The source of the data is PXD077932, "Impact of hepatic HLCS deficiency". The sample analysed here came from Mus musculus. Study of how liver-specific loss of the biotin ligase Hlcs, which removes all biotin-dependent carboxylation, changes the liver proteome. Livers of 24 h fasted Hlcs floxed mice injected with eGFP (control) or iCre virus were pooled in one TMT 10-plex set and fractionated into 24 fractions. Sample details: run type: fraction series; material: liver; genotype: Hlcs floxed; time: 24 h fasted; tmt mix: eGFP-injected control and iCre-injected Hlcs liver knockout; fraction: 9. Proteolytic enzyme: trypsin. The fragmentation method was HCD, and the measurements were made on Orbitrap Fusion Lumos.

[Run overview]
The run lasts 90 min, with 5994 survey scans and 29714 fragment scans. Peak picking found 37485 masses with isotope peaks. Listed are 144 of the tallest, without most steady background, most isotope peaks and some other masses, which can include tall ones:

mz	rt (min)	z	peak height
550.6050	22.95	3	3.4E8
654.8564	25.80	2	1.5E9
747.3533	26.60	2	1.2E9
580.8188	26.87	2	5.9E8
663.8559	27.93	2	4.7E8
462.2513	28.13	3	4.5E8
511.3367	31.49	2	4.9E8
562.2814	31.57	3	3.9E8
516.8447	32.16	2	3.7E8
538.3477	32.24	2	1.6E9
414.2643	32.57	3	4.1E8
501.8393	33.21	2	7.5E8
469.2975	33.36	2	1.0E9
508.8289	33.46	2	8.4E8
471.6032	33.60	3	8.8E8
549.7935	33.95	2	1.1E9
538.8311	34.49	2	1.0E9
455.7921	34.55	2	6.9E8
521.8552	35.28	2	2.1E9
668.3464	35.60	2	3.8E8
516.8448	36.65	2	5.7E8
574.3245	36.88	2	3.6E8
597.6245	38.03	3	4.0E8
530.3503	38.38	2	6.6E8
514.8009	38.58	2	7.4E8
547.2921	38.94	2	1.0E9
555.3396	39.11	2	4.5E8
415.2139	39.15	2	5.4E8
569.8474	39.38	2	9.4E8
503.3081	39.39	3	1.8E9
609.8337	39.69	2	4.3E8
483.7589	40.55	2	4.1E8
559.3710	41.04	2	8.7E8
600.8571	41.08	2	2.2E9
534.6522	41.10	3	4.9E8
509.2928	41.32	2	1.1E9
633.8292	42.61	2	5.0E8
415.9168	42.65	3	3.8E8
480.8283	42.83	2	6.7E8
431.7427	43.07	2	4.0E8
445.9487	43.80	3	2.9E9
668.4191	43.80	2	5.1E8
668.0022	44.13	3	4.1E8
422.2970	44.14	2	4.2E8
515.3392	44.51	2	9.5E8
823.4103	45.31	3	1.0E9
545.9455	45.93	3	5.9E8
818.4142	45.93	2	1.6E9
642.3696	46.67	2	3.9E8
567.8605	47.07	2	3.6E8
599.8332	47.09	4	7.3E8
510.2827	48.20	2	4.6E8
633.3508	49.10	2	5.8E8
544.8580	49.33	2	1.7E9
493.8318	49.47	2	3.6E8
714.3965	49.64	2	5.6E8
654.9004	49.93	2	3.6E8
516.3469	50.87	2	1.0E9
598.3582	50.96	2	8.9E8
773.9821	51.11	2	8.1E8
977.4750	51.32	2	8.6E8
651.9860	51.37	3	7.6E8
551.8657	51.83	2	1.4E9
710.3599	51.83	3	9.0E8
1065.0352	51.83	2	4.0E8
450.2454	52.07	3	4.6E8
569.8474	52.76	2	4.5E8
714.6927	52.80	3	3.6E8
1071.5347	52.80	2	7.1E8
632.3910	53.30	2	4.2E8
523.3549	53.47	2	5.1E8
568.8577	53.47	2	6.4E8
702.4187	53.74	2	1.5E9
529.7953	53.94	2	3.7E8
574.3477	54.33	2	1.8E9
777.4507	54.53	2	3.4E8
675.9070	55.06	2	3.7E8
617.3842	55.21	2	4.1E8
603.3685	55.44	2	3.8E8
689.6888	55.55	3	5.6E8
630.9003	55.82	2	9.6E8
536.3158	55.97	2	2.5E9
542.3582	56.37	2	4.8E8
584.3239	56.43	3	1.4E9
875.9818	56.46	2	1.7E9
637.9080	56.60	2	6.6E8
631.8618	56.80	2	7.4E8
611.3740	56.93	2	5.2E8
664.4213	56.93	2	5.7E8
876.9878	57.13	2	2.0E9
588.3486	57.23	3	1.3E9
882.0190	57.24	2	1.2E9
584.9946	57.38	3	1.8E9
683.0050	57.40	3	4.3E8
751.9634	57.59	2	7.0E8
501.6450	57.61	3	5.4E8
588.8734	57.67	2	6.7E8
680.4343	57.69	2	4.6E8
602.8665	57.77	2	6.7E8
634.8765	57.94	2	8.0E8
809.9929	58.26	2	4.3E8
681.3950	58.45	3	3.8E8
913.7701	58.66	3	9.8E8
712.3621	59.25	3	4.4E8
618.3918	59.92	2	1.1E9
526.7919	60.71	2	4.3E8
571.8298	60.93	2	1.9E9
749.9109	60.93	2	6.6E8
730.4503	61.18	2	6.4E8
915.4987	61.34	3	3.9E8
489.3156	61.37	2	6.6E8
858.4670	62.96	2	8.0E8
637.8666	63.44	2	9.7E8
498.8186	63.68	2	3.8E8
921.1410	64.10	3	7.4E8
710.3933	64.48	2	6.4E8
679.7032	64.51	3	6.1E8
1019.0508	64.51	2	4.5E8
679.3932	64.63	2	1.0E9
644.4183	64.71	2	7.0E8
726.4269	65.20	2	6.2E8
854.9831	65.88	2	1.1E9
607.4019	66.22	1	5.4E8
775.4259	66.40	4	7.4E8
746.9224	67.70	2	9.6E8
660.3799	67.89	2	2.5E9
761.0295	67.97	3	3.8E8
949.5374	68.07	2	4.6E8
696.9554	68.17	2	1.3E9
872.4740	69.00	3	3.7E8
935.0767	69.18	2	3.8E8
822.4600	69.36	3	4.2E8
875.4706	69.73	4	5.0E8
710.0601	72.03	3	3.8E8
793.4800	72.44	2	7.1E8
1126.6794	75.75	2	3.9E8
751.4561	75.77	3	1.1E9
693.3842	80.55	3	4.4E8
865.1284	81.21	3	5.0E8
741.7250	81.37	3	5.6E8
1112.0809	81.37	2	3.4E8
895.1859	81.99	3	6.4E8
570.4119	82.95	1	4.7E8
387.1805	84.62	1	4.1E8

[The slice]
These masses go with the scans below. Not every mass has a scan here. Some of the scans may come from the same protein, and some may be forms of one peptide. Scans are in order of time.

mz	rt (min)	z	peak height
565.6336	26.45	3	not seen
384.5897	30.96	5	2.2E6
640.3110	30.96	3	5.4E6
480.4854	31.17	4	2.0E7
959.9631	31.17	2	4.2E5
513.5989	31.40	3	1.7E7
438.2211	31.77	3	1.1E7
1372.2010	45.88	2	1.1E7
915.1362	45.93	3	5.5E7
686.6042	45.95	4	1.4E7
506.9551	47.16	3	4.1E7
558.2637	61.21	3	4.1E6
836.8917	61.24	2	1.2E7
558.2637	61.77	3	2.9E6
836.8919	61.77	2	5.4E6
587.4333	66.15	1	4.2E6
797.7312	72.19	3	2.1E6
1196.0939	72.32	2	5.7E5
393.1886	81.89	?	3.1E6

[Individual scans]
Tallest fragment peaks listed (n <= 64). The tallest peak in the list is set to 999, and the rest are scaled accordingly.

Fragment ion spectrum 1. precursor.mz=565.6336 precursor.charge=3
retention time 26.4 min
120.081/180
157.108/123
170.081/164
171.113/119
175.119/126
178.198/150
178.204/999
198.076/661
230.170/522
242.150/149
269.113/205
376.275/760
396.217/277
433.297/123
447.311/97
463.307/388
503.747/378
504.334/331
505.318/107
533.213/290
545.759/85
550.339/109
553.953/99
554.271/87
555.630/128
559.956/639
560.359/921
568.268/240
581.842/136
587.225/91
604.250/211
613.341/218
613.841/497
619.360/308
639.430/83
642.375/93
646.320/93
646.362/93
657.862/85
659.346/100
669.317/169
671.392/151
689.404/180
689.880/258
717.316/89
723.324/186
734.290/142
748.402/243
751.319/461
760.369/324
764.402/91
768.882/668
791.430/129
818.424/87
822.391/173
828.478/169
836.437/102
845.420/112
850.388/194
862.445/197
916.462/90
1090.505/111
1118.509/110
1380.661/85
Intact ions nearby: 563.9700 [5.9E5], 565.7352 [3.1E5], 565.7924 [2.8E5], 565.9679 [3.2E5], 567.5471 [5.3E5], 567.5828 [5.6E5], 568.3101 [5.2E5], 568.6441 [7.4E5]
Ion assignments:
y1 +K(tmt) 376.275
y2 +S 463.307
y3 +P 560.359
y4 +E 689.404
y8^2 581.842
y9^2 +E 646.362
y10^2 +S 689.880
b4 533.213
b5 +A 604.250
b6 +F 751.319
b7 +V 850.388
b8^2 +R 503.747
b9^2 +E 568.268
y4-H2O 671.392
y5-NH3 828.478
b5-NH3 587.225
b6-NH3 734.290
b9-NH3 1118.509
a6 723.324
a7 822.391
p-NH3^3 559.956
Imm-F 120.081
cleaved tag 230.170
Peptide matches:
1) RC(cam)SEAFVREPSK(tmt) - almost certain, 99%

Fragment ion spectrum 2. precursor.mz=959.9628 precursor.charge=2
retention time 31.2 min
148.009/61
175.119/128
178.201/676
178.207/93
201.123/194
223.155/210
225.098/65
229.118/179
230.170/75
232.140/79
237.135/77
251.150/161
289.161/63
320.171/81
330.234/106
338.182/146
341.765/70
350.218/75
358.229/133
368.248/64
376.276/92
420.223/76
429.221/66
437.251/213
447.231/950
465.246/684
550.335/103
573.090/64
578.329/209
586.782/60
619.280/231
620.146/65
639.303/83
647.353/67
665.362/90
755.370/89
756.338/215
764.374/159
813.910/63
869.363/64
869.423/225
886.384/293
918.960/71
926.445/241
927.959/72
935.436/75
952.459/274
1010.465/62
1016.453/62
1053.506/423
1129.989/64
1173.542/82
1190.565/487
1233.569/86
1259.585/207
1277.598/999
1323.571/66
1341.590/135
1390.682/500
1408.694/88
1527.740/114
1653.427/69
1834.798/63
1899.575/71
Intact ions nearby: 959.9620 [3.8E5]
Ion assignments:
y1 +R 175.119
y2 +N 289.161
y4 +GT 447.231
y6 +GD 619.280
y7 +H 756.338
y8 +L 869.423
y9 +M(ox) 1016.453
y12 +SHT 1341.590
b2 +DL 229.118
b4 +VH 465.246
b5 +L 578.329
b6 +S 665.362
y4-H2O 429.221
y9-CH4SO 952.459
y10-CH4SO 1053.506
y11-CH4SO 1190.565
y12-CH4SO 1277.598
y13-CH4SO 1390.682
y14-CH4SO 1527.740
b6-H2O 647.353
b13-CH4SO 1408.694
a2 201.123
a4 437.251
a5 550.335
p-CH4SO^2 927.959
HLS-H2O internal 320.171
HLS internal 338.182
LVH internal 350.218
Peptide matches:
1) DLVHLSHTM(ox)LHGDGTNR - almost certain, 99%

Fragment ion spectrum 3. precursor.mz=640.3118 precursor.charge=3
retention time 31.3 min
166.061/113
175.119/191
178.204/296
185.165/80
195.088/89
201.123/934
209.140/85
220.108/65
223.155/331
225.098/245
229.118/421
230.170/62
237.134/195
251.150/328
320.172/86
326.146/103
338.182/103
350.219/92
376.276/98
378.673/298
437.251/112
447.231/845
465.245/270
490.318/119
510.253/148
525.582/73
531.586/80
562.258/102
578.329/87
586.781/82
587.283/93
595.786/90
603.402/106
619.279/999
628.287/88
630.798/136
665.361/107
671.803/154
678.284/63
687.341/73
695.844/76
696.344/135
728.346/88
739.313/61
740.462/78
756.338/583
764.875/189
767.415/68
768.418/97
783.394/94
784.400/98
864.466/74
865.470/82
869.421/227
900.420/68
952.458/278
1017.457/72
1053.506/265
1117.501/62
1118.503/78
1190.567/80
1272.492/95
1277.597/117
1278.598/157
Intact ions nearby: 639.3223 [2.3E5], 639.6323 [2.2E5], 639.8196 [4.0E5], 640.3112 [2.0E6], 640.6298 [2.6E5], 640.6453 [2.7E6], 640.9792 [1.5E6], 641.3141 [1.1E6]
Same neutral mass as scan 2, in a different charge state and at about the same time. Shared peaks include that scan's b4, b5, b6, y1, y4, y6, y7 and y8.
Ion assignments:
y1 +R 175.119
y4 +GTN 447.231
y5 +D 562.258
y6 +G 619.279
y7 +H 756.338
y7^2 378.673
y8 +L 869.421
y10 +TM(ox) 1117.501
b2 +DL 229.118
b4 +VH 465.245
b5 +L 578.329
b6 +S 665.361
y7-NH3 739.313
y9-CH4SO 952.458
y10-CH4SO 1053.506
y11-CH4SO 1190.567
y12-CH4SO 1277.597
a2 201.123
a4 437.251
HG internal 195.088
VH-CO internal 209.140
HL-CO internal 223.155
SH internal 225.098
VH internal 237.134
HL internal 251.150
HLS-H2O internal 320.172
SHT internal 326.146
HLS internal 338.182
LVH internal 350.219
y10 isotope 1118.503
y12-CH4SO isotope 1278.598
Peptide matches:
1) DLVHLSHTM(ox)LHGDGTNR - almost certain, 99%

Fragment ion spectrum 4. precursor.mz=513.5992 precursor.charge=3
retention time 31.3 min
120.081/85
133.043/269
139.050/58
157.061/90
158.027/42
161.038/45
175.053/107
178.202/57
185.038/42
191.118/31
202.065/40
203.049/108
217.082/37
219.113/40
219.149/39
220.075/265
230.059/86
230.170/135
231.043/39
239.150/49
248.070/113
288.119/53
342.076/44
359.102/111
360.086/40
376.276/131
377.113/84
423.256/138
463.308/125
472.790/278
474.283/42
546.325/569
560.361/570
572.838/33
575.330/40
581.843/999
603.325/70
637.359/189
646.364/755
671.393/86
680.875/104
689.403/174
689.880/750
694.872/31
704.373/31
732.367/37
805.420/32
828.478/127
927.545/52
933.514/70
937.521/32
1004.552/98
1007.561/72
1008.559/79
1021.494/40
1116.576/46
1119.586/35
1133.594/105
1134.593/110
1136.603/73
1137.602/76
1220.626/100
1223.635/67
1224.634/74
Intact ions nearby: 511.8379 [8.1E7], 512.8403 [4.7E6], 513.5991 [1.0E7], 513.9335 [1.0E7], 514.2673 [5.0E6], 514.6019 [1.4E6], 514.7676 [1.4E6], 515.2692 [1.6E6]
Relative to scan 1, this peptide measures about 156.10 Da lighter. Recurring here: scan 1's y1, y2, y3, y4, y8^2, y9^2 and y10^2. Shifted by that mass: scan 1's b4 to 377.113 (b3 here).
Ion assignments:
y1 +K(tmt) 376.276
y2 +S 463.308
y3 +P 560.361
y4 +E 689.403
y5^2 +R 423.256
y6^2 +V 472.790
y7^2 +F 546.325
y8^2 +A 581.843
y9^2 +E 646.364
y10^2 +S 689.880
b2 +C(cam)S 248.070
b3 +E 377.113
y4-H2O 671.393
y5-NH3 828.478
y6-NH3 927.545
y8-H2O^2 572.838
y9-H2O^2 637.359
y10-H2O^2 680.875
b2-H2O 230.059
b3-H2O 359.102
a1 133.043
a2 220.075
AF-CO internal 191.118
SE internal 217.082
AF internal 219.113
SEA internal 288.119
AFVR internal 474.283
Imm-F 120.081
cleaved tag 230.170
Peptide matches:
1) C(cam)SEAFVREPSK(tmt) - almost certain, 99%

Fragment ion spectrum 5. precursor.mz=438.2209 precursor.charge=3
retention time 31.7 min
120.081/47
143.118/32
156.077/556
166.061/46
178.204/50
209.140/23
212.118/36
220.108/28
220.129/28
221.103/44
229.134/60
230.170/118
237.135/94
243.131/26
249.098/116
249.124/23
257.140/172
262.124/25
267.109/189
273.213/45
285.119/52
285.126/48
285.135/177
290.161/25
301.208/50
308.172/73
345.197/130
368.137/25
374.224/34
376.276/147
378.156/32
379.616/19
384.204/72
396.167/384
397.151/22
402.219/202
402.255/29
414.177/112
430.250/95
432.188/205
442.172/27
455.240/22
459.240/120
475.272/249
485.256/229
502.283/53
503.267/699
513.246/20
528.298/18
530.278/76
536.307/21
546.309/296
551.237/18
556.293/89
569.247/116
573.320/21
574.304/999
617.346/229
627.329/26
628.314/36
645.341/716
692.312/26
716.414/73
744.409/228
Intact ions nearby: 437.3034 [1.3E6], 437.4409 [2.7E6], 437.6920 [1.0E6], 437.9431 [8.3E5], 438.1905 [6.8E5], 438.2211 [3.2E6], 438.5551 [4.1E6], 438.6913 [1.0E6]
Ion assignments:
y1 +H 156.077
y2 +E 285.119
y3 +F 432.188
y4 +H 569.247
y4^2 285.126
b1 +(tmt)-D 345.197
b2 +G 402.219
b3 +T 503.267
b4 +A 574.304
b5 +A 645.341
b6 +V 744.409
y2-H2O 267.109
y3-H2O 414.177
y4-H2O 551.237
b2-H2O 384.204
b3-H2O 485.256
b4-H2O 556.293
b5-H2O 627.329
a2 374.224
a3 475.272
a4 546.309
a5 617.346
a6 716.414
VH-CO internal 209.140
VH internal 237.135
HF-CO internal 257.140
HF internal 285.135
AVH internal 308.172
AVHF internal 455.240
VHFE internal 513.246
Imm-F 120.081
cleaved tag 230.170
Peptide matches:
1) (tmt)-DGTAAVHFEH - almost certain, 99%

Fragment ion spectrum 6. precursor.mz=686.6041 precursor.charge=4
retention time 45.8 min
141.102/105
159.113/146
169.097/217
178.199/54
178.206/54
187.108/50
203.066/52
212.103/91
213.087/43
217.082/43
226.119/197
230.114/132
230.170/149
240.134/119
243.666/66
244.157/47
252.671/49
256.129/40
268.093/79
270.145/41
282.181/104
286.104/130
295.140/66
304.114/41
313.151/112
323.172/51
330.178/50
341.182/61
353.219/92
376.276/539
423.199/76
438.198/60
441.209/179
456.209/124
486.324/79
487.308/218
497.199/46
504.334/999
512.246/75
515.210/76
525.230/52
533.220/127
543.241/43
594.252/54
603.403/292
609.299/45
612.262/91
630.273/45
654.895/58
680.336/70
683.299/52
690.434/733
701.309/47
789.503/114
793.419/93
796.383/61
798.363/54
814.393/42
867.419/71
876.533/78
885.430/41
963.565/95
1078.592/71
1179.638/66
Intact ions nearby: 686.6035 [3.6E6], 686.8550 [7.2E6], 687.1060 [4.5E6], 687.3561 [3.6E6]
Ion assignments:
y1 +K(tmt) 376.276
y2 +Q 504.334
y2^2 252.671
y3 +V 603.403
y4 +S 690.434
y5 +V 789.503
y6 +S 876.533
y7 +S 963.565
y8 +D 1078.592
y9 +T 1179.638
b2 +DS 203.066
b3 +T 304.114
b5 +QT 533.220
b6 +P 630.273
b7 +A 701.309
b8 +I 814.393
b9 +A 885.430
y2-H2O 486.324
y2-NH3 487.308
y2-NH3^2 244.157
b3-H2O 286.104
b5-H2O 515.210
b6-H2O 612.262
b7-H2O 683.299
b8-H2O 796.383
b9-H2O 867.419
PA-CO internal 141.102
SV-CO internal 159.113
PA internal 169.097
SV internal 187.108
TQ-H2O internal 212.103
TD internal 217.082
PQ internal 226.119
TQ internal 230.114
PAA internal 240.134
TPA internal 270.145
PAI internal 282.181
PQS-H2O internal 295.140
PQS internal 313.151
PAAT internal 341.182
PAIA internal 353.219
PQSQ internal 441.209
PAATD internal 456.209
PAATDS internal 543.241
PQSQPA internal 609.299
cleaved tag 230.170
Peptide matches:
1) DSTQTPAIAPQSQPAATDSSVSVQK(tmt) - almost certain, 99%

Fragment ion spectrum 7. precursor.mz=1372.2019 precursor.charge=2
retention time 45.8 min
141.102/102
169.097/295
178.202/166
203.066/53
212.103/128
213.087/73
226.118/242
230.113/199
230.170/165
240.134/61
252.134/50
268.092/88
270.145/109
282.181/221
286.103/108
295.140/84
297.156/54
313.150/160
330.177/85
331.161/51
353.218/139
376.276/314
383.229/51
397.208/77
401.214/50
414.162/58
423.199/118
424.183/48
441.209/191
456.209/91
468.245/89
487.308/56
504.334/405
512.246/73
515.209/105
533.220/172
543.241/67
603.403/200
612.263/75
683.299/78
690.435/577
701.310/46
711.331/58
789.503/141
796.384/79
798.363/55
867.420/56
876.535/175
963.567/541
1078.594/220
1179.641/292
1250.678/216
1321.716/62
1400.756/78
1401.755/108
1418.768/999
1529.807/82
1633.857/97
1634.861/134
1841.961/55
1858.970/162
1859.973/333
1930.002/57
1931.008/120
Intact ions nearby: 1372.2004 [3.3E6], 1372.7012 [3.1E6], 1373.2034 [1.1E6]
Same neutral mass as scan 6, at another charge and at about the same time. Shared peaks include scan 6's y2, y3, y4, y5, y6, y7, y8 and y9.
Ion assignments:
y1 +K(tmt) 376.276
y2 +Q 504.334
y3 +V 603.403
y4 +S 690.435
y5 +V 789.503
y6 +S 876.535
y7 +S 963.567
y8 +D 1078.594
y9 +T 1179.641
y10 +A 1250.678
y11 +A 1321.716
y12 +P 1418.768
y14 +SQ 1633.857
y16 +PQ 1858.970
y17 +A 1930.002
b2 +DS 203.066
b5 +TQT 533.220
b7 +PA 701.310
y2-NH3 487.308
y12-H2O 1400.756
y13-NH3 1529.807
b3-H2O 286.103
b4-H2O 414.162
b5-H2O 515.209
b6-H2O 612.263
b7-H2O 683.299
b8-H2O 796.384
b9-H2O 867.420
PA-CO internal 141.102
PA internal 169.097
TQ-H2O internal 212.103
PQ internal 226.118
TQ internal 230.113
PAA internal 240.134
TPA-H2O internal 252.134
TPA internal 270.145
PAI internal 282.181
PQS-H2O internal 295.140
APQ internal 297.156
PQS internal 313.150
TQT internal 331.161
PAIA internal 353.218
TPAI internal 383.229
PQSQ internal 441.209
PAATD internal 456.209
PAATDS internal 543.241
cleaved tag 230.170
y12-H2O isotope 1401.755
y14 isotope 1634.861
y16 isotope 1859.973
y17 isotope 1931.008
Peptide matches:
1) DSTQTPAIAPQSQPAATDSSVSVQK(tmt) - almost certain, 99%

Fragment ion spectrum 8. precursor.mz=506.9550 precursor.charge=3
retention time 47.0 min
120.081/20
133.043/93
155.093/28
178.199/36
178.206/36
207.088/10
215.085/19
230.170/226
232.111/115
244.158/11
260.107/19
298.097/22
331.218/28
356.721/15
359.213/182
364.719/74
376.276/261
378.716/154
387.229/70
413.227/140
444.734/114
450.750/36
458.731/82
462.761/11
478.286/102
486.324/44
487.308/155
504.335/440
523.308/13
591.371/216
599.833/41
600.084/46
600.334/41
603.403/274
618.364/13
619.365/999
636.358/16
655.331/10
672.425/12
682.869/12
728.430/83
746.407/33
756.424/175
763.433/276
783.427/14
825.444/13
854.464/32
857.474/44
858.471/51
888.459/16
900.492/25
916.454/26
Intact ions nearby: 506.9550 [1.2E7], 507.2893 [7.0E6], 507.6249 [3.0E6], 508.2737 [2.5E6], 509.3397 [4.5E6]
Ion assignments:
y1 +K(tmt) 376.276
y2 +Q 504.335
y3 +V 603.403
y4 +C(cam) 763.433
y5 +H 900.492
y5^2 450.750
b1 +(tmt)-E 359.213
b3 +FL 619.365
b4 +H 756.424
b4^2 378.716
b5 +C(cam) 916.454
b5^2 458.731
y2-H2O 486.324
y2-NH3 487.308
y2-NH3^2 244.158
y4-NH3 746.407
a1 331.218
a2 478.286
a3 591.371
a4 728.430
a5 888.459
C(cam)V-CO internal 232.111
C(cam)V internal 260.107
HC(cam) internal 298.097
Imm-F 120.081
Imm-C(cam) 133.043
cleaved tag 230.170
Peptide matches:
1) (tmt)-EFLHC(cam)VQK(tmt) - almost certain, 99%

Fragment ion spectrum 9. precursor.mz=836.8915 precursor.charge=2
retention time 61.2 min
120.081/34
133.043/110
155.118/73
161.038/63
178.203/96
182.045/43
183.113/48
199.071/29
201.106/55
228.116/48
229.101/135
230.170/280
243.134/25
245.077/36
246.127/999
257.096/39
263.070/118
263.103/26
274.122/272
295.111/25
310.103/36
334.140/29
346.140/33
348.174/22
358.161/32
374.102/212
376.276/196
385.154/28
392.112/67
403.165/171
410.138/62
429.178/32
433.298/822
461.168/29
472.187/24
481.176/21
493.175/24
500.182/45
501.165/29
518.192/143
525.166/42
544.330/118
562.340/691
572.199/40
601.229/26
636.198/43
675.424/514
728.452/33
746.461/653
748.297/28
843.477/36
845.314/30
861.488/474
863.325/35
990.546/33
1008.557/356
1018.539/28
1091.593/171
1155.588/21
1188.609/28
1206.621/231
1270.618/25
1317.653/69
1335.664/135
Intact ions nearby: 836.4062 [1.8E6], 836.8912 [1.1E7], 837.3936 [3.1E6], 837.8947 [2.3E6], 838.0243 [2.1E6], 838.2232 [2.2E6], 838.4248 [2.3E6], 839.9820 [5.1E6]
Ion assignments:
y1 +K(tmt) 376.276
y2 +G 433.298
y3 +E 562.340
y4 +L 675.424
y5 +A 746.461
y6 +D 861.488
y7 +F 1008.557
y8 +M(ox) 1155.588
y9 +D 1270.618
b2 +C(cam)L 274.122
b3 +E 403.165
b4 +D 518.192
y3-H2O 544.330
y5-H2O 728.452
y6-H2O 843.477
y7-H2O 990.546
y8-CH4SO 1091.593
y9-CH4SO 1206.621
y10-CH4SO 1335.664
b3-H2O 385.154
b4-H2O 500.182
b5-CH4SO 601.229
b6-CH4SO 748.297
b7-CH4SO 863.325
a1 133.043
a2 246.127
LE internal 243.134
ED internal 245.077
DM(ox) internal 263.070
FD internal 263.103
M(ox)F internal 295.111
FDA internal 334.140
LED internal 358.161
EDM(ox)-H2O internal 374.102
EDM(ox) internal 392.112
DM(ox)F internal 410.138
M(ox)FDA internal 481.176
DM(ox)FD internal 525.166
Imm-F 120.081
cleaved tag 230.170
Peptide matches:
1) C(cam)LEDM(ox)FDALEGK(tmt) - almost certain, 99%

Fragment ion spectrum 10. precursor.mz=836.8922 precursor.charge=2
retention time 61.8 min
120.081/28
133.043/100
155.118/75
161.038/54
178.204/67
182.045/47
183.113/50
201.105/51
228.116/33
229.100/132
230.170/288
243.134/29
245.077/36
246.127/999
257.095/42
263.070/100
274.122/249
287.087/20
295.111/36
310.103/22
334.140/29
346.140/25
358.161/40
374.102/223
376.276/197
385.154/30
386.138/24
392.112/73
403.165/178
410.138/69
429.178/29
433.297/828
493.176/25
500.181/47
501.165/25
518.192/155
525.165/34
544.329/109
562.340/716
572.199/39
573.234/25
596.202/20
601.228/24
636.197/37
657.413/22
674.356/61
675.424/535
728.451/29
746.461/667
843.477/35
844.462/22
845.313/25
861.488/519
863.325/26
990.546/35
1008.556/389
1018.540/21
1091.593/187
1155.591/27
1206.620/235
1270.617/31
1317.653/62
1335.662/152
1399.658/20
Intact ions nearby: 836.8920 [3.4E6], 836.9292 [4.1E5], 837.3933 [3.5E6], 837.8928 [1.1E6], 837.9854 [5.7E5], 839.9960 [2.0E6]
Same precursor as scan 9. Recurring here: that scan's y2, y3, y4, y5, y6, y7, y8 and y9.
Ion assignments:
y1 +K(tmt) 376.276
y2 +G 433.297
y3 +E 562.340
y4 +L 675.424
y5 +A 746.461
y6 +D 861.488
y7 +F 1008.556
y8 +M(ox) 1155.591
y9 +D 1270.617
y10 +E 1399.658
b2 +C(cam)L 274.122
b3 +E 403.165
b4 +D 518.192
y3-H2O 544.329
y4-H2O 657.413
y5-H2O 728.451
y6-H2O 843.477
y6-NH3 844.462
y7-H2O 990.546
y8-CH4SO 1091.593
y9-CH4SO 1206.620
y10-CH4SO 1335.662
b3-H2O 385.154
b4-H2O 500.181
b5-CH4SO 601.228
b7-CH4SO 863.325
a1 133.043
a2 246.127
LE internal 243.134
ED internal 245.077
DM(ox) internal 263.070
M(ox)F internal 295.111
FDA internal 334.140
LED internal 358.161
EDM(ox)-H2O internal 374.102
EDM(ox) internal 392.112
DM(ox)F internal 410.138
DM(ox)FD internal 525.165
Imm-F 120.081
cleaved tag 230.170
Peptide matches:
1) C(cam)LEDM(ox)FDALEGK(tmt) - almost certain, 99%

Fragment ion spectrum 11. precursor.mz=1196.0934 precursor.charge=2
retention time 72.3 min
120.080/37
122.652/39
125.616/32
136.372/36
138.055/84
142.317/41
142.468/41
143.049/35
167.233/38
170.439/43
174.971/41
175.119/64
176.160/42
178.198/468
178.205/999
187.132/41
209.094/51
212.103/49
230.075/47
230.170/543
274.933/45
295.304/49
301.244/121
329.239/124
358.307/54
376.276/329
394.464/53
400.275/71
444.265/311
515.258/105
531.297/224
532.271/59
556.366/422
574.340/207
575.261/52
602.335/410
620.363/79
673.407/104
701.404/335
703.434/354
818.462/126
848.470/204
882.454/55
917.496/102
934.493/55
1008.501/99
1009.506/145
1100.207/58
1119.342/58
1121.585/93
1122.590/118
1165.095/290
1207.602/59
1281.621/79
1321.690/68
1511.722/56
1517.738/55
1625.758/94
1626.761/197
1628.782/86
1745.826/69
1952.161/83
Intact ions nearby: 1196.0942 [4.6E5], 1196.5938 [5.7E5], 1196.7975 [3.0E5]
Ion assignments:
y1 +K(tmt) 376.276
y3 +PM(ox) 620.363
y5 +DF 882.454
b1 +(tmt)-V 329.239
b2 +D 444.265
b3 +S 531.297
b4 +A 602.335
b5 +V 701.404
b6 +F 848.470
b7 +C(cam) 1008.501
b8 +L 1121.585
b9 +C(cam) 1281.621
y3-CH4SO 556.366
y4-CH4SO 703.434
y5-CH4SO 818.462
a1 301.244
a4 574.340
a5 673.407
Imm-F 120.080
cleaved tag 230.170
b8 isotope 1122.590
Peptide matches:
1) (tmt)-VDSAVFC(cam)LC(cam)LDDFPM(ox)K(tmt) - almost certain, 99%

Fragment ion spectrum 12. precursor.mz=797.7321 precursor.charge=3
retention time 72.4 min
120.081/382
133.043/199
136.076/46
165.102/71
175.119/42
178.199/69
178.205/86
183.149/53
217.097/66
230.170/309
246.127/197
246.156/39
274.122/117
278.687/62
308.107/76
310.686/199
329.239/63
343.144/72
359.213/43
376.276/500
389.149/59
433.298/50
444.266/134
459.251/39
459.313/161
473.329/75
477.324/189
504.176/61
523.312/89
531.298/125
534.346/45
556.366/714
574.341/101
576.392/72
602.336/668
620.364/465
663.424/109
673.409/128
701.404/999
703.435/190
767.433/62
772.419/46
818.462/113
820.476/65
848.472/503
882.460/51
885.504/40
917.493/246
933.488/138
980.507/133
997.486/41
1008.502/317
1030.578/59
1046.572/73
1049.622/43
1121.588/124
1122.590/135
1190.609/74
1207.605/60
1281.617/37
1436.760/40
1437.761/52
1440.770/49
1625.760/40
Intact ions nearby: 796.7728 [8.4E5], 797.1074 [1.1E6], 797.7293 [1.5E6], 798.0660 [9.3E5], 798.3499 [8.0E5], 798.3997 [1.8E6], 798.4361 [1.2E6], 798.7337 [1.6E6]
Same neutral mass as scan 11, in a different charge state and at about the same time. Recurring here: scan 11's b5, b6, b7, b8, b9, y1, y3 and y5.
Ion assignments:
y1 +K(tmt) 376.276
y2 +M(ox) 523.312
y3 +P 620.364
y3^2 310.686
y4 +F 767.433
y5 +D 882.460
y6 +D 997.486
b1 +(tmt)-V 329.239
b2 +D 444.266
b3 +S 531.298
b4 +A 602.336
b5 +V 701.404
b6 +F 848.472
b7 +C(cam) 1008.502
b8 +L 1121.588
b9 +C(cam) 1281.617
y2-CH4SO 459.313
y3-CH4SO 556.366
y3-CH4SO^2 278.687
y4-CH4SO 703.435
y5-CH4SO 818.462
y6-CH4SO 933.488
y7-CH4SO 1046.572
a4 574.341
a5 673.409
a6 820.476
a7 980.507
C(cam)L-CO internal 246.127
C(cam)L internal 274.122
FC(cam) internal 308.107
C(cam)LD internal 389.149
C(cam)LDD internal 504.176
Imm-F 120.081
Imm-C(cam) 133.043
cleaved tag 230.170
b8 isotope 1122.590
Peptide matches:
1) (tmt)-VDSAVFC(cam)LC(cam)LDDFPM(ox)K(tmt) - almost certain, 99%

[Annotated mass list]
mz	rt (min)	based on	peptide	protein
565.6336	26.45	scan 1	RC(cam)SEAFVREPSK(tmt)	Cpt2
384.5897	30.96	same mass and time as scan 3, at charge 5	DLVHLSHTM(ox)LHGDGTNR	Cpt2
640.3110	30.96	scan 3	DLVHLSHTM(ox)LHGDGTNR	Cpt2
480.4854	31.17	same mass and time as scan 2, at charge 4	DLVHLSHTM(ox)LHGDGTNR	Cpt2
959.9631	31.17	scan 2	DLVHLSHTM(ox)LHGDGTNR	Cpt2
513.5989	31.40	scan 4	C(cam)SEAFVREPSK(tmt)	Cpt2
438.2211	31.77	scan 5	(tmt)-DGTAAVHFEH	Cpt2
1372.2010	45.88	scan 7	DSTQTPAIAPQSQPAATDSSVSVQK(tmt)	Cpt2
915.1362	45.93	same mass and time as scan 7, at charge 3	DSTQTPAIAPQSQPAATDSSVSVQK(tmt)	Cpt2
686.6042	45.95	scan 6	DSTQTPAIAPQSQPAATDSSVSVQK(tmt)	Cpt2
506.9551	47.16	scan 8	(tmt)-EFLHC(cam)VQK(tmt)	Cpt2
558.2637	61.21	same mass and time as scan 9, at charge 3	C(cam)LEDM(ox)FDALEGK(tmt)	Cpt2
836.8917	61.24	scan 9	C(cam)LEDM(ox)FDALEGK(tmt)	Cpt2
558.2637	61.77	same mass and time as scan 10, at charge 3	C(cam)LEDM(ox)FDALEGK(tmt)	Cpt2
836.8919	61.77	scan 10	C(cam)LEDM(ox)FDALEGK(tmt)	Cpt2
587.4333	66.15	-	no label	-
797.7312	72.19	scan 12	(tmt)-VDSAVFC(cam)LC(cam)LDDFPM(ox)K(tmt)	Cpt2
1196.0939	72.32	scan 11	(tmt)-VDSAVFC(cam)LC(cam)LDDFPM(ox)K(tmt)	Cpt2
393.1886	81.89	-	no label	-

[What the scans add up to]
- Scans 1, 2, 3, 4, 5, 6, 7, 8, 9, 10, 11 and 12: 8 peptides of Carnitine O-palmitoyltransferase 2, mitochondrial (Cpt2, P52825). These scans cover residues 318-350, 363-372, 390-414, 511-522 and 635-654 of its 658 residues.